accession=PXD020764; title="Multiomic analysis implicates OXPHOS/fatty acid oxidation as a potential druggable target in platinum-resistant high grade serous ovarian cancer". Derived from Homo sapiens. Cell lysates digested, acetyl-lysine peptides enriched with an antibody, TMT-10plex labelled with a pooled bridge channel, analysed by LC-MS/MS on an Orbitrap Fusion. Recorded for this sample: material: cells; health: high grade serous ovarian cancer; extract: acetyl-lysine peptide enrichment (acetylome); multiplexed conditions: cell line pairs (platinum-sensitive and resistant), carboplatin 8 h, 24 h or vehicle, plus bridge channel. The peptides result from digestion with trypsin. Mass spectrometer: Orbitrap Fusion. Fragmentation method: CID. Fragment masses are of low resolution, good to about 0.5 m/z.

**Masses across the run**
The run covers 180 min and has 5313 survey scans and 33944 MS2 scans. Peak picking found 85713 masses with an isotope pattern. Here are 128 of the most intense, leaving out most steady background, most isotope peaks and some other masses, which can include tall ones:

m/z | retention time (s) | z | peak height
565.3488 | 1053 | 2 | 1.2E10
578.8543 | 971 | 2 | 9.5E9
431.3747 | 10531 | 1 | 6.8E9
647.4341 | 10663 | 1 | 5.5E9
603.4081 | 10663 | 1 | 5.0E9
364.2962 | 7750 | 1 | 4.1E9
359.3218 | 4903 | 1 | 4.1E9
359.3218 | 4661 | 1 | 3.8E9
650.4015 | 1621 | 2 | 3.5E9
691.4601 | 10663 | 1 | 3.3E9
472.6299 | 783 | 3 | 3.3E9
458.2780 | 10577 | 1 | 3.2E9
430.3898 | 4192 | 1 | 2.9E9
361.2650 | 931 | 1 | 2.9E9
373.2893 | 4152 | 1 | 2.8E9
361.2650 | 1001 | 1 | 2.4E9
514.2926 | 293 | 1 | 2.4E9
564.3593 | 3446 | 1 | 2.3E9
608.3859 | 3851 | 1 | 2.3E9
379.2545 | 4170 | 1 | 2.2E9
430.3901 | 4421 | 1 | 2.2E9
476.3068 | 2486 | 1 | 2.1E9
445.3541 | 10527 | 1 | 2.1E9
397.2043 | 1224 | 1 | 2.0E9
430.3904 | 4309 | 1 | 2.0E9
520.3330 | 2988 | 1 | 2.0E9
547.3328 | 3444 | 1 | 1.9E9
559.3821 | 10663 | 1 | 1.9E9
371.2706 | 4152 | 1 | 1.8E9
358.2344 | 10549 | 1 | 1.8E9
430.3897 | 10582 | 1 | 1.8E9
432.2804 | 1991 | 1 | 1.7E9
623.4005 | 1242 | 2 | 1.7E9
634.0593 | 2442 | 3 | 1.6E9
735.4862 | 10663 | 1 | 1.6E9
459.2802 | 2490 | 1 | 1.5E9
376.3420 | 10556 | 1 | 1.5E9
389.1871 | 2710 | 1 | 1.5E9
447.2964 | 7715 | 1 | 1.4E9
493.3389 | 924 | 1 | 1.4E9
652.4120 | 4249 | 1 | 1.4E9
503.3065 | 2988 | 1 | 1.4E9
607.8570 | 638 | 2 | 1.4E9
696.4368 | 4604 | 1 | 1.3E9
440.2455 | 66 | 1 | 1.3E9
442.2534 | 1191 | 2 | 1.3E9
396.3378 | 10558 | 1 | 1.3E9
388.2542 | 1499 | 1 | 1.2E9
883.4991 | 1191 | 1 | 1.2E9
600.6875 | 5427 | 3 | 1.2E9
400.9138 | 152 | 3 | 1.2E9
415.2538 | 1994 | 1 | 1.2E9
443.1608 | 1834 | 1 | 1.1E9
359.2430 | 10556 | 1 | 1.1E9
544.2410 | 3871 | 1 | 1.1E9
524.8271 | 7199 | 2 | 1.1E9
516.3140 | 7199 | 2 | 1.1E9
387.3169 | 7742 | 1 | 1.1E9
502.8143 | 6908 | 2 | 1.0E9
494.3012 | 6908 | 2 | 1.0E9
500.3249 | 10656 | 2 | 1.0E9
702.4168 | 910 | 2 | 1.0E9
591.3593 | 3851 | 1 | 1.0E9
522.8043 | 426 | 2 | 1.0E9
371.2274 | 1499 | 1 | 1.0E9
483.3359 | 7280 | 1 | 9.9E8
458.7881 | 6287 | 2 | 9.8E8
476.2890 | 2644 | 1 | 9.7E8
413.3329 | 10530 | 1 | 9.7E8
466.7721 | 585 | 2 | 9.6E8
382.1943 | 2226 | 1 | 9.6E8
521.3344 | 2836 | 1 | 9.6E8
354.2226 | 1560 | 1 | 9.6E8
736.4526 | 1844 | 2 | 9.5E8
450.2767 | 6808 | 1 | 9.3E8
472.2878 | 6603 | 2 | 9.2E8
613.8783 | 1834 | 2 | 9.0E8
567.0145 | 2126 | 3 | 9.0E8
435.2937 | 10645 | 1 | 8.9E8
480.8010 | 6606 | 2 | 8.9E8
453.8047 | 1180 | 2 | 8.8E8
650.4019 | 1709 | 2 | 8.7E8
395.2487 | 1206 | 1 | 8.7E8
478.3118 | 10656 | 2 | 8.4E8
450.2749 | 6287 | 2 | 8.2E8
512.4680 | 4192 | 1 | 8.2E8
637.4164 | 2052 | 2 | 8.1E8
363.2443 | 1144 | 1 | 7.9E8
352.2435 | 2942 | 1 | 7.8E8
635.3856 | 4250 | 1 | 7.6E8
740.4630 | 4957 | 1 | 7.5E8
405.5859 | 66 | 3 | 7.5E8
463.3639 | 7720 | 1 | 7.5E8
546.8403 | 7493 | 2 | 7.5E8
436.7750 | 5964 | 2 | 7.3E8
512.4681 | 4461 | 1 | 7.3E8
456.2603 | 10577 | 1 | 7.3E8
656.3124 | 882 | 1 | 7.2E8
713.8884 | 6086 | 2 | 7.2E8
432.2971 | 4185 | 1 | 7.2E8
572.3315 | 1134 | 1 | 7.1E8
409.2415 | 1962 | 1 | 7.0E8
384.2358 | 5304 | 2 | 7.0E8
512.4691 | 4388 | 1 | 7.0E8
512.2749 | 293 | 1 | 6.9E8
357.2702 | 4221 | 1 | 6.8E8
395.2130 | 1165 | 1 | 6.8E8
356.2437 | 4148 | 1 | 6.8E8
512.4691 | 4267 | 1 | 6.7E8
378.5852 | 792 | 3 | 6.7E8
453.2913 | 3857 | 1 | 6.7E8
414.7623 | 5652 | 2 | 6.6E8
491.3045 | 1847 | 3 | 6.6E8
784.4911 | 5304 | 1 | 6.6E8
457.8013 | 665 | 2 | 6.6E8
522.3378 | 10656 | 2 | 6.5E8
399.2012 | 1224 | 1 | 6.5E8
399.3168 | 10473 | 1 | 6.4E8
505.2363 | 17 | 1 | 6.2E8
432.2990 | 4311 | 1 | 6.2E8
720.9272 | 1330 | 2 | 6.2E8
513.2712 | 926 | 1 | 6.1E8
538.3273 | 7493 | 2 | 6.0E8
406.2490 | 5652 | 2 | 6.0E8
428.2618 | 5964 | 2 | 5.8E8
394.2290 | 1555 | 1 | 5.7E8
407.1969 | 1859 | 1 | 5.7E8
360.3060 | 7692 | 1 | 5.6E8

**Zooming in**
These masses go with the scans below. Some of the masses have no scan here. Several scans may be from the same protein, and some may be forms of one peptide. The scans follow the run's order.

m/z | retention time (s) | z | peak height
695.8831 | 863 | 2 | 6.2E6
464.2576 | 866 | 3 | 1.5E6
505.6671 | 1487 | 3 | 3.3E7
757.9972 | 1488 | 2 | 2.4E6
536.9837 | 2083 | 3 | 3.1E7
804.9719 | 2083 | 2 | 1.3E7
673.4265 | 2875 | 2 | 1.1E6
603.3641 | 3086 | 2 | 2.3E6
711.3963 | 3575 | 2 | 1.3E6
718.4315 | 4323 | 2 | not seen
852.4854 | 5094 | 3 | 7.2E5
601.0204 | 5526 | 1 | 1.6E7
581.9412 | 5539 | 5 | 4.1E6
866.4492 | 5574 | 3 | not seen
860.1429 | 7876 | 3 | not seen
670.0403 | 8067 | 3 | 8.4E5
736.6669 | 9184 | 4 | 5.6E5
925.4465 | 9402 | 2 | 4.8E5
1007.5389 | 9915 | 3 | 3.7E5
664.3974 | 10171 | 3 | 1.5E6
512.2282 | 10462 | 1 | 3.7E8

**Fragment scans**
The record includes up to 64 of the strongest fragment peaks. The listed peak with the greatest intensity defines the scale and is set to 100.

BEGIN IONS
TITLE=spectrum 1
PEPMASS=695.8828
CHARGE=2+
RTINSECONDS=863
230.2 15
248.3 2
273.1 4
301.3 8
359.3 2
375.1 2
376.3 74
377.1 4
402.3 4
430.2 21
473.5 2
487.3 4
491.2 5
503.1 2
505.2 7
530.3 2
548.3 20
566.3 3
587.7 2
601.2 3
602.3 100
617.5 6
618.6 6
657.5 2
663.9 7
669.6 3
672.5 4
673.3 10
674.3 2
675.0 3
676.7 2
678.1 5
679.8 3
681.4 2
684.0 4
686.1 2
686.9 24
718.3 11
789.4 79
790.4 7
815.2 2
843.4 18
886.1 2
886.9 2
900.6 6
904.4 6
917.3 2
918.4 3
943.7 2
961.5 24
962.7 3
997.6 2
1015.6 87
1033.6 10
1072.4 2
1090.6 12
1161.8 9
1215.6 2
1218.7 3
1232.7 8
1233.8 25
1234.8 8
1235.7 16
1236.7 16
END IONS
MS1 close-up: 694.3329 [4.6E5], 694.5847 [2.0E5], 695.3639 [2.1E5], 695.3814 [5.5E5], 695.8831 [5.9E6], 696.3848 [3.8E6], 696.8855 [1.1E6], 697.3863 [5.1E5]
What each peak is: 376.3 is y(1) | 491.2 is y(2) | 548.3 is y(3) | 718.3 is y(4) | 789.4 is y(5) | 904.4 is y(6) | 961.5 is y(7) | 1090.6 is y(8) | 301.3 is b(1) | 430.2 is b(2) | 487.3 is b(3) | 602.3 is b(4) | 673.3 is b(5) | 843.4 is b(6) | 1015.6 is b(8) | 530.3 is y(3)-H2O | 273.1 is a(1) | 402.3 is a(2) | 686.9 is precursor-H2O++ | 377.1 is y(1) isotope | 674.3 is b(5) isotope | 790.4 is y(5) isotope | 962.7 is y(7) isotope
Top hit: [+229.1629]-AEGDAK[+42.0106]GDK[+229.1629]
Estimated confidence: very high, 99%

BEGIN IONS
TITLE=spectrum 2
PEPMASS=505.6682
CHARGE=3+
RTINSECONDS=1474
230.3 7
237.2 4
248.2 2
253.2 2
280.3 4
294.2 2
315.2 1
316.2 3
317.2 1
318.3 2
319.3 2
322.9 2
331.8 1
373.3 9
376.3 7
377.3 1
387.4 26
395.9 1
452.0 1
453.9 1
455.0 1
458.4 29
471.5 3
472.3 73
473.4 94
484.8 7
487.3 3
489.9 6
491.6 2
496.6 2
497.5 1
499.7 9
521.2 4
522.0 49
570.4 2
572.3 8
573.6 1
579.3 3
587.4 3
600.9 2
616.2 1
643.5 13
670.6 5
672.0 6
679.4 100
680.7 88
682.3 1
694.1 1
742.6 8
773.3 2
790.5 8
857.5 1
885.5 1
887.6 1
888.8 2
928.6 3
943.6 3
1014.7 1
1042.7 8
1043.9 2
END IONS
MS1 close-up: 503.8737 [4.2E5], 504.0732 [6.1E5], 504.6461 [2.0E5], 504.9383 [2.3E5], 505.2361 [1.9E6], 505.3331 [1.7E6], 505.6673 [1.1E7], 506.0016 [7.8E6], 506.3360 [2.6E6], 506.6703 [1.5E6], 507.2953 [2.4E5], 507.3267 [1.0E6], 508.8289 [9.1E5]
What each peak is: 376.3 is y(1) | 473.4 is y(2) | 237.2 is y(2)++ | 572.3 is y(3) | 742.6 is y(4) | 928.6 is y(6) | 587.4 is b(1) | 294.2 is b(1)++ | 387.4 is b(3)++ | 943.6 is b(4) | 472.3 is b(4)++ | 1042.7 is b(5) | 522.0 is b(5)++ | 499.7 is precursor-H2O+++ | 377.3 is y(1) isotope | 1043.9 is b(5) isotope
Top hit: [+229.1629]-K[+229.1629]GEK[+42.0106]VPK[+229.1629]
Estimated confidence: very high, 98%

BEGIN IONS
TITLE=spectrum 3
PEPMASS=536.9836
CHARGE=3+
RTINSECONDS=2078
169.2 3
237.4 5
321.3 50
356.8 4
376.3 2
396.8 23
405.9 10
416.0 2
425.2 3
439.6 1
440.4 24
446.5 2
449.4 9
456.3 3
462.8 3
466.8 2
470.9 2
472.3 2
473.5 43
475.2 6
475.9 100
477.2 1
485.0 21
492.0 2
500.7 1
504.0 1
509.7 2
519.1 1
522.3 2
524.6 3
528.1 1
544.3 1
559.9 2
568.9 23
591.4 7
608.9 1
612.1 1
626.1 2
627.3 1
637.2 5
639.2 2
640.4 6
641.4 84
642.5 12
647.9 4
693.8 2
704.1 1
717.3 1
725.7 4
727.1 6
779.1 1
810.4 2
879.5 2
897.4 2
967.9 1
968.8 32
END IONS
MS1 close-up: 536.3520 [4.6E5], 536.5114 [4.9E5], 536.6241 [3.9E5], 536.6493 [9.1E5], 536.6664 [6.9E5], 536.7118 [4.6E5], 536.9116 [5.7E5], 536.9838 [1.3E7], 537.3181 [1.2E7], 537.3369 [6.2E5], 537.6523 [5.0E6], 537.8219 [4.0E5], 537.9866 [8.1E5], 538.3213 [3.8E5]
What each peak is: 376.3 is y(1) | 473.5 is y(2) | 237.4 is y(2)++ | 641.4 is y(4) | 321.3 is y(4)++ | 356.8 is y(5)++ | 456.3 is b(2) | 640.4 is b(4) | 810.4 is b(5) | 405.9 is b(5)++ | 897.4 is b(6) | 449.4 is b(6)++ | 485.0 is b(7)++ | 396.8 is b(5)-H2O++ | 440.4 is b(6)-H2O++ | 475.9 is b(7)-H2O++ | 642.5 is y(4) isotope
Top hit: [+229.1629]-PEPSK[+42.0106]SAPAPK[+229.1629]
Estimated confidence: very high, 99%

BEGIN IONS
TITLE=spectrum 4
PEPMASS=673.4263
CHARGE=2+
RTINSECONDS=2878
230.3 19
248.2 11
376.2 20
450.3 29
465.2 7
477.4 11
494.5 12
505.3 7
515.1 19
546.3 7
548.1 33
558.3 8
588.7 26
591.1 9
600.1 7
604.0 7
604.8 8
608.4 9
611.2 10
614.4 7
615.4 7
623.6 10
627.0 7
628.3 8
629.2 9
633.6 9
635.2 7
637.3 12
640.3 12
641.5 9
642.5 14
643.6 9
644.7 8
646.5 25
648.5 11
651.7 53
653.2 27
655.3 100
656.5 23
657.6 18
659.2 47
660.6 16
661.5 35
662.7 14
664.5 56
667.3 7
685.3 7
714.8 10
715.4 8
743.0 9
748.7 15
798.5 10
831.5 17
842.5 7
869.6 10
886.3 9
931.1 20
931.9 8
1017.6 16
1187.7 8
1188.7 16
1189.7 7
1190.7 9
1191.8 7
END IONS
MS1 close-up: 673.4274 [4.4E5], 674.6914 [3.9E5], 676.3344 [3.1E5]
What each peak is: 376.2 is y(1) | 477.4 is y(2) | 548.1 is y(3) | 661.5 is y(4) | 831.5 is y(5) | 1017.6 is y(7) | 515.1 is b(3) | 685.3 is b(4) | 798.5 is b(5) | 869.6 is b(6) | 667.3 is b(4)-H2O | 664.5 is precursor-H2O++ | 662.7 is y(4) isotope
Top hit: [+229.1629]-VGEK[+42.0106]LATK[+229.1629]
Estimated confidence: very high, 99%

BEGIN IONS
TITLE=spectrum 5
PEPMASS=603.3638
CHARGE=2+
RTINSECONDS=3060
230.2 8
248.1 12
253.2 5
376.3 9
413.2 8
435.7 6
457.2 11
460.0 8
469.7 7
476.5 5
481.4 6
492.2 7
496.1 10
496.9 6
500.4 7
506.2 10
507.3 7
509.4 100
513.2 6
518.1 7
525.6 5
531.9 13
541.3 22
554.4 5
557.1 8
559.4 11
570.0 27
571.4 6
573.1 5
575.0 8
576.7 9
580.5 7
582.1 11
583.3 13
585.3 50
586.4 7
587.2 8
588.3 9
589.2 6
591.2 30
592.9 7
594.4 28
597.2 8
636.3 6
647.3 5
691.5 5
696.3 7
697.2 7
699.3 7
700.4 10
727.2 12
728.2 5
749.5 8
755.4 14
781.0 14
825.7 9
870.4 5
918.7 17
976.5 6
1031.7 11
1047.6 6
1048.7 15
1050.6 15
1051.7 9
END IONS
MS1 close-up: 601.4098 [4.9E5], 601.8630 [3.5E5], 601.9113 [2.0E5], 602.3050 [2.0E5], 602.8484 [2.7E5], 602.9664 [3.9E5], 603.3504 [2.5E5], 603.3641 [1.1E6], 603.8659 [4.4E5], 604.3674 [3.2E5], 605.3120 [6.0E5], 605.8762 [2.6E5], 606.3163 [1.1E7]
What each peak is: 636.3 is y(5) | 749.5 is y(6) | 457.2 is b(2) | 755.4 is b(5) | 918.7 is b(6) | 1031.7 is b(7) | 594.4 is precursor-H2O++
Top hit: [+229.1629]-GK[+42.0106]LGQYIR
Estimated confidence: high, 85%

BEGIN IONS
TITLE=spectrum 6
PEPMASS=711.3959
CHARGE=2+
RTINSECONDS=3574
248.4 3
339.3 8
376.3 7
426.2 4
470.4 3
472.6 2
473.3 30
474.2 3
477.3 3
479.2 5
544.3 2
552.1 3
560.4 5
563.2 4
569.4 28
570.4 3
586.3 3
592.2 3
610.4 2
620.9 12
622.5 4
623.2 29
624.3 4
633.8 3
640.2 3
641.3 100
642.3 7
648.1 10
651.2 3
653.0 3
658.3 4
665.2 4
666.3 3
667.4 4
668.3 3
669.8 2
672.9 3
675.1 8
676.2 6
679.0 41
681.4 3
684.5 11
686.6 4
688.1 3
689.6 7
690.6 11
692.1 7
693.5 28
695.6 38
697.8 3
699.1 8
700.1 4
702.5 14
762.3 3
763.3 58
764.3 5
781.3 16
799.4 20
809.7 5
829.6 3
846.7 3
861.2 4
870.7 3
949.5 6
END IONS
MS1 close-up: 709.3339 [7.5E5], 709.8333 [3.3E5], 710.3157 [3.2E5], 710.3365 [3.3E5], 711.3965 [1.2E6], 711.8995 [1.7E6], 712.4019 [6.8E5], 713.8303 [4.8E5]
Compared with scan 3, this peptide measures about 187.15 Da lighter. Recurring here: scan 3's y(1), y(2) and y(4). Moved by the same mass: that scan's b(5) to 623.2.
What each peak is: 376.3 is y(1) | 473.3 is y(2) | 544.3 is y(3) | 641.3 is y(4) | 799.4 is y(6) | 623.2 is b(5) | 781.3 is b(7) | 949.5 is b(9) | 763.3 is b(7)-H2O | 702.5 is precursor-H2O++ | 474.2 is y(2) isotope | 642.3 is y(4) isotope
Top hit: [+42.0106]-PEPSK[+42.0106]SAPAPK[+229.1629]
Estimated confidence: very high, 99%

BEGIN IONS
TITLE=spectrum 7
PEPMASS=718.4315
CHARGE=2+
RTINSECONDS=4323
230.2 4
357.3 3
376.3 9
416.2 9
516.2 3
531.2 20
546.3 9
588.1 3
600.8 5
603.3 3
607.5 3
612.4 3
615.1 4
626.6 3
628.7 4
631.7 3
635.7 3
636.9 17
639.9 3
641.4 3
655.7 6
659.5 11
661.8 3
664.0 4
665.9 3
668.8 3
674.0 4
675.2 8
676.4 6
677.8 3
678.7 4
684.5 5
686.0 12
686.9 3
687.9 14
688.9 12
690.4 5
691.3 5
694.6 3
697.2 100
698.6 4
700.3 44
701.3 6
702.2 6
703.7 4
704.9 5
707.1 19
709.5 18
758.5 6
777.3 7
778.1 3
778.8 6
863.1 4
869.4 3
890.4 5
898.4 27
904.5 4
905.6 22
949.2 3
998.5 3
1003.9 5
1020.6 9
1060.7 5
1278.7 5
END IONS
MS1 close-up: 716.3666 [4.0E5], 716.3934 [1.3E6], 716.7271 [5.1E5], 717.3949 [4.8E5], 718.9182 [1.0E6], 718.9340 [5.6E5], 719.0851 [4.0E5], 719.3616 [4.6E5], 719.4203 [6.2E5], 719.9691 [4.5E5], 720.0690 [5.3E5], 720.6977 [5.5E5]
What each peak is: 376.3 is y(1) | 546.3 is y(2) | 659.5 is y(3) | 758.5 is y(4) | 905.6 is y(5) | 1020.6 is y(6) | 416.2 is b(2) | 531.2 is b(3) | 777.3 is b(5) | 890.4 is b(6) | 641.4 is y(3)-H2O | 709.5 is precursor-H2O++
Top hit: [+229.1629]-ADDFVLK[+42.0106]K[+229.1629]
Estimated confidence: very high, 99%

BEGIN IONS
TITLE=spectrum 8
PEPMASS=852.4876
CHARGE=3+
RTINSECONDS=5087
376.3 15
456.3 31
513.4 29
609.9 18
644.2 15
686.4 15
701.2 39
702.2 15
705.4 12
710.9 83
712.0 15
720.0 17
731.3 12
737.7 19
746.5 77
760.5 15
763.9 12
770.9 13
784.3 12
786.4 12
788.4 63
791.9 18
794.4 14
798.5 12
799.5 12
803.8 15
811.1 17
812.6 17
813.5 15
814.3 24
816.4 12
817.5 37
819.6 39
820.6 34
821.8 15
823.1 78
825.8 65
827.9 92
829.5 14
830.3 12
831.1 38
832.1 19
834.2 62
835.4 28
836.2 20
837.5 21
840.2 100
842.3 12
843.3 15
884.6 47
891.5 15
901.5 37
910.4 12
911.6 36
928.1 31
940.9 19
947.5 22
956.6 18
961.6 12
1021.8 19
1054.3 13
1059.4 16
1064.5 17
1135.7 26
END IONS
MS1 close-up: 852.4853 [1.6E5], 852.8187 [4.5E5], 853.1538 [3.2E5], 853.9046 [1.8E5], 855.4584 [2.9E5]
What each peak is: 513.4 is y(4) | 788.4 is y(7) | 901.5 is y(8) | 1064.5 is y(9) | 1135.7 is y(10) | 823.1 is y(15)++ | 911.6 is b(4) | 456.3 is b(4)++ | 609.9 is b(7)++ | 710.9 is b(9)++ | 746.5 is b(10)++ | 827.9 is b(11)++ | 884.6 is b(12)++ | 928.1 is b(13)++ | 956.6 is b(14)++ | 947.5 is b(14)-H2O++
Top hit: [+229.1629]-VK[+229.1629]PQPPLSDAYLSGMPAK[+42.0106]R
Estimated confidence: very high, 99%

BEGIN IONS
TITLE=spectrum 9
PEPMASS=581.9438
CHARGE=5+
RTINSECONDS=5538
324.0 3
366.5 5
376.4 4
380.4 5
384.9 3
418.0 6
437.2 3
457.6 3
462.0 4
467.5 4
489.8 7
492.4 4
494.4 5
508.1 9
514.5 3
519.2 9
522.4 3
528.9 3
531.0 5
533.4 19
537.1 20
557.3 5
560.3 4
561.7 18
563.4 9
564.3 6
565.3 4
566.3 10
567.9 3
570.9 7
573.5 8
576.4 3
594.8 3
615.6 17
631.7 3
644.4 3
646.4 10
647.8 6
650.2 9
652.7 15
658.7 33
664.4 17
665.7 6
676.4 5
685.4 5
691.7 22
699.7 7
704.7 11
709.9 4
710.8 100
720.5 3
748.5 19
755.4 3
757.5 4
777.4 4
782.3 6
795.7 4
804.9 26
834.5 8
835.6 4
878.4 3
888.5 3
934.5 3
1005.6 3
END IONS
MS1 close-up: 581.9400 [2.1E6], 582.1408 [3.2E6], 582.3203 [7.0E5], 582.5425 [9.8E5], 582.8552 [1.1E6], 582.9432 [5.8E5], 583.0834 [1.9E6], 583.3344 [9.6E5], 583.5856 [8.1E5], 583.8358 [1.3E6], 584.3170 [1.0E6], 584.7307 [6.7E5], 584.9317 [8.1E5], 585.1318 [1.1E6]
What each peak is: 376.4 is y(1) | 508.1 is y(7)++ | 615.6 is y(14)+++ | 658.7 is y(15)+++ | 691.7 is y(16)+++ | 710.8 is y(17)+++ | 748.5 is y(18)+++ | 492.4 is b(2) | 563.4 is b(3) | 664.4 is b(4) | 777.4 is b(5) | 834.5 is b(6) | 646.4 is b(4)-H2O | 650.2 is b(10)++ or y(9)++ | 804.9 is y(12)++ or b(13)++ | 835.6 is b(6) isotope
Top hit: [+229.1629]-YVATLGVEVHPLVFHTNRGPIK[+229.1629]
Estimated confidence: very high, 99%

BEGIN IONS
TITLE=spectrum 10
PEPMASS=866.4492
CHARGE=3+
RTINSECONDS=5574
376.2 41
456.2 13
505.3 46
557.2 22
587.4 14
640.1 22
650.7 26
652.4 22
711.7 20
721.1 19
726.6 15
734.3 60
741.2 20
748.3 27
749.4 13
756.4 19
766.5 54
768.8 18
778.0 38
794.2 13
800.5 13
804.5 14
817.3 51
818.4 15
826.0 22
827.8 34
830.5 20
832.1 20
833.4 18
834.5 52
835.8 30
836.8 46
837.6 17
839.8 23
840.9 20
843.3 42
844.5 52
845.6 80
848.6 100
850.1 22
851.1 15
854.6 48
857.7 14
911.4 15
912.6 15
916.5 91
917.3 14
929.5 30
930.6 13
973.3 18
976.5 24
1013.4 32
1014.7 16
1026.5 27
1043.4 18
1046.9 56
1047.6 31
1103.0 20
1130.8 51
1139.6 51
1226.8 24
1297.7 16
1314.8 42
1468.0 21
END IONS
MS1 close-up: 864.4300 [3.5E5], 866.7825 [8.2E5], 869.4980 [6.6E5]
What each peak is: 376.2 is y(1) | 505.3 is y(2) | 652.4 is y(3) | 766.5 is y(4) | 929.5 is y(5) | 1043.4 is y(6) | 1130.8 is y(7) | 650.7 is y(8)++ | 911.4 is b(5) | 1026.5 is b(6) | 1139.6 is b(7) | 1226.8 is b(8) | 1297.7 is b(9) | 734.3 is b(10)++ | 778.0 is b(11)++ | 916.5 is b(13)++ | 1046.9 is b(15)++ | 826.0 is b(12)-H2O++ | 930.6 is y(5) isotope
Top hit: [+229.1629]-NLQYYDISAK[+42.0106]SNYNFEK[+229.1629]
Estimated confidence: very high, 99%

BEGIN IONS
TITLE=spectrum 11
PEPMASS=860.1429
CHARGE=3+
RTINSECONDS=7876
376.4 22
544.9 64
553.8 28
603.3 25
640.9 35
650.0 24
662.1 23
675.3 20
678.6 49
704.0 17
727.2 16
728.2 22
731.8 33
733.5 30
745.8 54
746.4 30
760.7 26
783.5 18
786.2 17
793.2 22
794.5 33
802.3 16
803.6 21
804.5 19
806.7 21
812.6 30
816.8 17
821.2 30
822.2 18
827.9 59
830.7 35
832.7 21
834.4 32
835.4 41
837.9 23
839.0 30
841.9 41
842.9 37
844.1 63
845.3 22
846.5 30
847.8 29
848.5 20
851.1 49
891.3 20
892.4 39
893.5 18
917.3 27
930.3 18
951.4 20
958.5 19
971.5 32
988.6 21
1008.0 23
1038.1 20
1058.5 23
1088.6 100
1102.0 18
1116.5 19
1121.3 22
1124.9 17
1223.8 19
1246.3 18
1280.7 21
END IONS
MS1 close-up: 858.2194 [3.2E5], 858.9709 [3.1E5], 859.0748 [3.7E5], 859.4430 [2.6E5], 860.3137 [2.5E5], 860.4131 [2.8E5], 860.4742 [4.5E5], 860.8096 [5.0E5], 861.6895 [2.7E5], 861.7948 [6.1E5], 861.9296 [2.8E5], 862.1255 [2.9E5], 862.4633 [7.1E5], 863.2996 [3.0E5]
What each peak is: 376.4 is y(1) | 835.4 is y(5) | 892.4 is y(6) | 1088.6 is y(8) | 544.9 is y(8)++ | 650.0 is y(10)++ | 678.6 is y(11)++ | 728.2 is y(12)++ | 1223.8 is b(8) | 1280.7 is b(9) | 640.9 is b(9)++ | 745.8 is b(11)++ | 794.5 is b(12)++ | 844.1 is b(13)++ | 930.3 is b(15)++ | 1102.0 is b(18)++ | 893.5 is y(6) isotope
Top hit: [+229.1629]-HLELEWSVGPIPVGDTWGK[+229.1629]
Estimated confidence: very high, 99%

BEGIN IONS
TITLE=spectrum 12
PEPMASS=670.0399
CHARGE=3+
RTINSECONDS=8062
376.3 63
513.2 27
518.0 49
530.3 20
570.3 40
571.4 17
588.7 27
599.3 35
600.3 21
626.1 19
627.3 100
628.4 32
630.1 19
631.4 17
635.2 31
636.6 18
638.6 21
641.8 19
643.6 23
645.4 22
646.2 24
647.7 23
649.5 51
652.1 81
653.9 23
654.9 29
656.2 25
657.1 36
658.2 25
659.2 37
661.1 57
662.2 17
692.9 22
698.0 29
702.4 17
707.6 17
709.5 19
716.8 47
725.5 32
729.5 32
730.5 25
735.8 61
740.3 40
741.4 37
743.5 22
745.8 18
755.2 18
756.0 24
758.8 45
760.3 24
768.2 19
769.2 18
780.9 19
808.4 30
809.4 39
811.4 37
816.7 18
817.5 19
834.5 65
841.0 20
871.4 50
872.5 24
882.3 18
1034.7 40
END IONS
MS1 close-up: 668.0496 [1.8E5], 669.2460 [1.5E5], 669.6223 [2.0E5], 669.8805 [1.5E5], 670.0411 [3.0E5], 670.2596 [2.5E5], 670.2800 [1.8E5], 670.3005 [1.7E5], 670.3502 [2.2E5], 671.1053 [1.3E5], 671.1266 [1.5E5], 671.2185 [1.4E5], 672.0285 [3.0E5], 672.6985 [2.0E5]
What each peak is: 376.3 is y(1) | 513.2 is y(2) | 570.3 is y(3) | 627.3 is y(4) | 740.3 is y(5) | 811.4 is y(6) | 645.4 is b(3) | 871.4 is b(5) | 1034.7 is b(6) | 518.0 is b(6)++ | 599.3 is b(7)++ | 635.2 is b(8)++ | 626.1 is y(9)++ or b(8)-H2O++ | 571.4 is y(3) isotope | 628.4 is y(4) isotope | 872.5 is b(5) isotope
Top hit: [+229.1629]-WDNLIYYALGGHK[+229.1629]
Estimated confidence: very high, 99%

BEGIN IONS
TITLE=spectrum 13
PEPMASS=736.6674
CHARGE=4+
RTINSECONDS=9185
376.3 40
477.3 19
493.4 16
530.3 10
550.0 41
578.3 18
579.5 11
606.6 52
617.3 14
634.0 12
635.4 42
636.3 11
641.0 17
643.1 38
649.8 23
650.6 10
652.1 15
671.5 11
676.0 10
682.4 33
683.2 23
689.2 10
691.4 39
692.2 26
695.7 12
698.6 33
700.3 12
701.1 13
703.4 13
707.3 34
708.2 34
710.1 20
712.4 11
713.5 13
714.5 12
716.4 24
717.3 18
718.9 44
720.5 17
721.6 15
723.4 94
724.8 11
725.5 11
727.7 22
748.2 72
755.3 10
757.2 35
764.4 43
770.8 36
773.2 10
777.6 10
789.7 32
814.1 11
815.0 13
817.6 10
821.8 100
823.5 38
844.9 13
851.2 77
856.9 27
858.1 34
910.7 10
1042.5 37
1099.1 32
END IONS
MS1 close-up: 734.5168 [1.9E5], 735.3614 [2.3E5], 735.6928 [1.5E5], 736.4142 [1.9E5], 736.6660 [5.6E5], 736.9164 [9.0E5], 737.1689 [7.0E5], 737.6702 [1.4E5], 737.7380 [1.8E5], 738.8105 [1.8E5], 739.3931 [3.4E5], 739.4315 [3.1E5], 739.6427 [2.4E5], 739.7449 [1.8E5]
What each peak is: 376.3 is y(1) | 477.3 is y(2) | 578.3 is y(3) | 635.4 is y(4) | 652.1 is y(11)++ | 716.4 is y(12)++ | 773.2 is y(13)++ | 823.5 is y(14)++ | 493.4 is b(6)++ | 550.0 is b(7)++ | 606.6 is b(8)++ | 757.2 is b(11)++ | 821.8 is b(12)++ | 1042.5 is b(17)++ | 1099.1 is b(18)++ | 617.3 is y(4)-H2O | 748.2 is y(5) or b(11)-H2O++ | 636.3 is y(4) isotope
Top hit: [+229.1629]-NDHLYILLSTLEPTDAGILGTTK[+229.1629]
Estimated confidence: very high, 99%

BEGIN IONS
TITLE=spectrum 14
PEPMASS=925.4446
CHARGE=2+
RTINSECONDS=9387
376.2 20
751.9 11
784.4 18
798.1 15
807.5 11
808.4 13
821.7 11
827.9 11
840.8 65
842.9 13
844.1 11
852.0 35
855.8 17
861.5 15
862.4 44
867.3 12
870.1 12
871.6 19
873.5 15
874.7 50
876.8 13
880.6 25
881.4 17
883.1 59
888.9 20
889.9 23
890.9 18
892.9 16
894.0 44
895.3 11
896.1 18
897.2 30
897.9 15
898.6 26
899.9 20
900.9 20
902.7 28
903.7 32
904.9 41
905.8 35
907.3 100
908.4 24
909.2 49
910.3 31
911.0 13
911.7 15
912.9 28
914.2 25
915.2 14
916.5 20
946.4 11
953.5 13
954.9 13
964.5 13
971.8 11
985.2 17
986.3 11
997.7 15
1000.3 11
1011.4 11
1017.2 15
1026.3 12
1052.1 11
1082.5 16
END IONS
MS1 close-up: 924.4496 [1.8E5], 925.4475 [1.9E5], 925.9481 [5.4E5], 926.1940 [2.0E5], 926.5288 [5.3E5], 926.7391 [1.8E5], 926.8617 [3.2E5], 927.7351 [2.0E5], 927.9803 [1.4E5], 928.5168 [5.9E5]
What each peak is: -
Top hit: no confident match

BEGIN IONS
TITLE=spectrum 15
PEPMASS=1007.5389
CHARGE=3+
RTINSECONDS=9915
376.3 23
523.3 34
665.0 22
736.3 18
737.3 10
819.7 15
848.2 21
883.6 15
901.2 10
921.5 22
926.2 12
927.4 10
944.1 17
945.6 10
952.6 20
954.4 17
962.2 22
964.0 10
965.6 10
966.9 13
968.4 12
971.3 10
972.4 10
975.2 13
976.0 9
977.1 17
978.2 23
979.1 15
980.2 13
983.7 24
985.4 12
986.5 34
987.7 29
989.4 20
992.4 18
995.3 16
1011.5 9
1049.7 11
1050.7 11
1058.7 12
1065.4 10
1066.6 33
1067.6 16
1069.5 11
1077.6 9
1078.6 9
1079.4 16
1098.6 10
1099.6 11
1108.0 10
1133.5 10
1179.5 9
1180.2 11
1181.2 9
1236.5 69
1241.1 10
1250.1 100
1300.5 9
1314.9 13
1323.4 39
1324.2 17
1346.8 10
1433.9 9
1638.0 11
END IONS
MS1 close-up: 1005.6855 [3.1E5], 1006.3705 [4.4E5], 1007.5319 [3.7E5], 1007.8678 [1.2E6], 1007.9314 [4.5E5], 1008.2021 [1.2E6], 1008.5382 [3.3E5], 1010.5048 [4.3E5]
What each peak is: 376.3 is y(1) | 523.3 is y(2) | 952.6 is y(6) | 1066.6 is y(7) | 962.2 is y(15)++ | 883.6 is b(6) | 1011.5 is b(7) | 1098.6 is b(8) | 1346.8 is b(10) | 1638.0 is b(13) | 819.7 is b(13)++ | 848.2 is b(14)++ | 921.5 is b(15)++ | 978.2 is b(16)++ | 1250.1 is b(21)++ | 1323.4 is b(22)++ | 1069.5 is y(17)++ or b(18)-H2O++ | 1067.6 is y(7) isotope
Top hit: [+229.1629]-QALNNLQSTFSGFGFINSENVFK[+229.1629]
Estimated confidence: very high, 99%

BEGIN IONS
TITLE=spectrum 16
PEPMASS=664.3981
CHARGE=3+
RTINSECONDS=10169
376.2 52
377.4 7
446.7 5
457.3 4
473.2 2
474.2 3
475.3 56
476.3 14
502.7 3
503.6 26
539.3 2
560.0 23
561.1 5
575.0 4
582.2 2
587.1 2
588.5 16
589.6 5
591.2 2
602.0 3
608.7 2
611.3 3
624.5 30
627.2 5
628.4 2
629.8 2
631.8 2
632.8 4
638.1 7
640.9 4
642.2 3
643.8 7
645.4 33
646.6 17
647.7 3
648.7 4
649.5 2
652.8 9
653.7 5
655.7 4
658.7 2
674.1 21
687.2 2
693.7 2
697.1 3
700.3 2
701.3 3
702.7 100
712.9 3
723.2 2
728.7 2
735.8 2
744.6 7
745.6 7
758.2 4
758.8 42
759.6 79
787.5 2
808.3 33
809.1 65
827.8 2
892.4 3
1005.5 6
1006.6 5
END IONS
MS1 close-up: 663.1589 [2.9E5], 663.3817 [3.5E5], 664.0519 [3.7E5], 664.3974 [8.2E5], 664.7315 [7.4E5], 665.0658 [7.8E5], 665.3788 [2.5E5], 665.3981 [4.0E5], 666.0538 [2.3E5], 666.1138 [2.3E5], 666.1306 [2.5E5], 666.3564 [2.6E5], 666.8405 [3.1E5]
What each peak is: 376.2 is y(1) | 475.3 is y(2) | 588.5 is y(3) | 645.4 is y(4) | 744.6 is y(5) | 892.4 is b(5) | 1005.5 is b(6) | 503.6 is b(6)++ | 560.0 is b(7)++ | 674.1 is b(9)++ | 702.7 is b(10)++ | 758.8 is b(11)++ | 808.3 is b(12)++ | 377.4 is y(1) isotope | 476.3 is y(2) isotope | 589.6 is y(3) isotope | 646.6 is y(4) isotope | 1006.6 is b(6) isotope
Top hit: [+229.1629]-NIC[+57.0215]QFLLEVGIVK[+229.1629]
Estimated confidence: very high, 99%

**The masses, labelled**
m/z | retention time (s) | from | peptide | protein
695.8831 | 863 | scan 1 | [+229.1629]-AEGDAK[+42.0106]GDK[+229.1629] | HMGN2
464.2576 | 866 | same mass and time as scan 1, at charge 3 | [+229.1629]-AEGDAK[+42.0106]GDK[+229.1629] | HMGN2
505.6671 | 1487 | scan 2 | [+229.1629]-K[+229.1629]GEK[+42.0106]VPK[+229.1629] | HMGN2
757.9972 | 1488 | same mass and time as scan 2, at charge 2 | [+229.1629]-K[+229.1629]GEK[+42.0106]VPK[+229.1629] | HMGN2
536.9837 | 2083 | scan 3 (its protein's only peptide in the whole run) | [+229.1629]-PEPSK[+42.0106]SAPAPK[+229.1629] | H2BC15 (or a close relative) (rests on one peptide)
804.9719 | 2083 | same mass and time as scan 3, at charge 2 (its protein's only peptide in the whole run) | [+229.1629]-PEPSK[+42.0106]SAPAPK[+229.1629] | H2BC15 (or a close relative) (rests on one peptide)
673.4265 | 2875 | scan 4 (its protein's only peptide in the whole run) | [+229.1629]-VGEK[+42.0106]LATK[+229.1629] | LIG3 (rests on one peptide)
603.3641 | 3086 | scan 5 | [+229.1629]-GK[+42.0106]LGQYIR | NHERF1
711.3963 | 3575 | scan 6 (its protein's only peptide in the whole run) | [+42.0106]-PEPSK[+42.0106]SAPAPK[+229.1629] | H2BC15 (or a close relative) (rests on one peptide)
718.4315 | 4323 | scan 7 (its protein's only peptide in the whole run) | [+229.1629]-ADDFVLK[+42.0106]K[+229.1629] | RSBN1 (rests on one peptide)
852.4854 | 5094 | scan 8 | [+229.1629]-VK[+229.1629]PQPPLSDAYLSGMPAK[+42.0106]R | BAG6
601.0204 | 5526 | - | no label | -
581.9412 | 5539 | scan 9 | [+229.1629]-YVATLGVEVHPLVFHTNRGPIK[+229.1629] | RAN
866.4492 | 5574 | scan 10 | [+229.1629]-NLQYYDISAK[+42.0106]SNYNFEK[+229.1629] | RAN
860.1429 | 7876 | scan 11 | [+229.1629]-HLELEWSVGPIPVGDTWGK[+229.1629] | MAN2B1
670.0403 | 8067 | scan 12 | [+229.1629]-WDNLIYYALGGHK[+229.1629] | PWP2
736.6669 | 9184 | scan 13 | [+229.1629]-NDHLYILLSTLEPTDAGILGTTK[+229.1629] | MAGED2
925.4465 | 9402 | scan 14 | no label | -
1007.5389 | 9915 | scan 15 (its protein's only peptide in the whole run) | [+229.1629]-QALNNLQSTFSGFGFINSENVFK[+229.1629] | RFC2 (rests on one peptide)
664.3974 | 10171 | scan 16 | [+229.1629]-NIC[+57.0215]QFLLEVGIVK[+229.1629] | EIF1B
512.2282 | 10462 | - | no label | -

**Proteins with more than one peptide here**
- Scans 1 and 2: 2 peptides of Non-histone chromosomal protein HMG-17 (HMGN2, P05204). These scans cover residues 6-14 and 48-54 of its 90 residues.
- Scans 9 and 10: 2 peptides of GTP-binding nuclear protein Ran (RAN, P62826). These scans cover residues 39-60 and 143-159 of its 216 residues.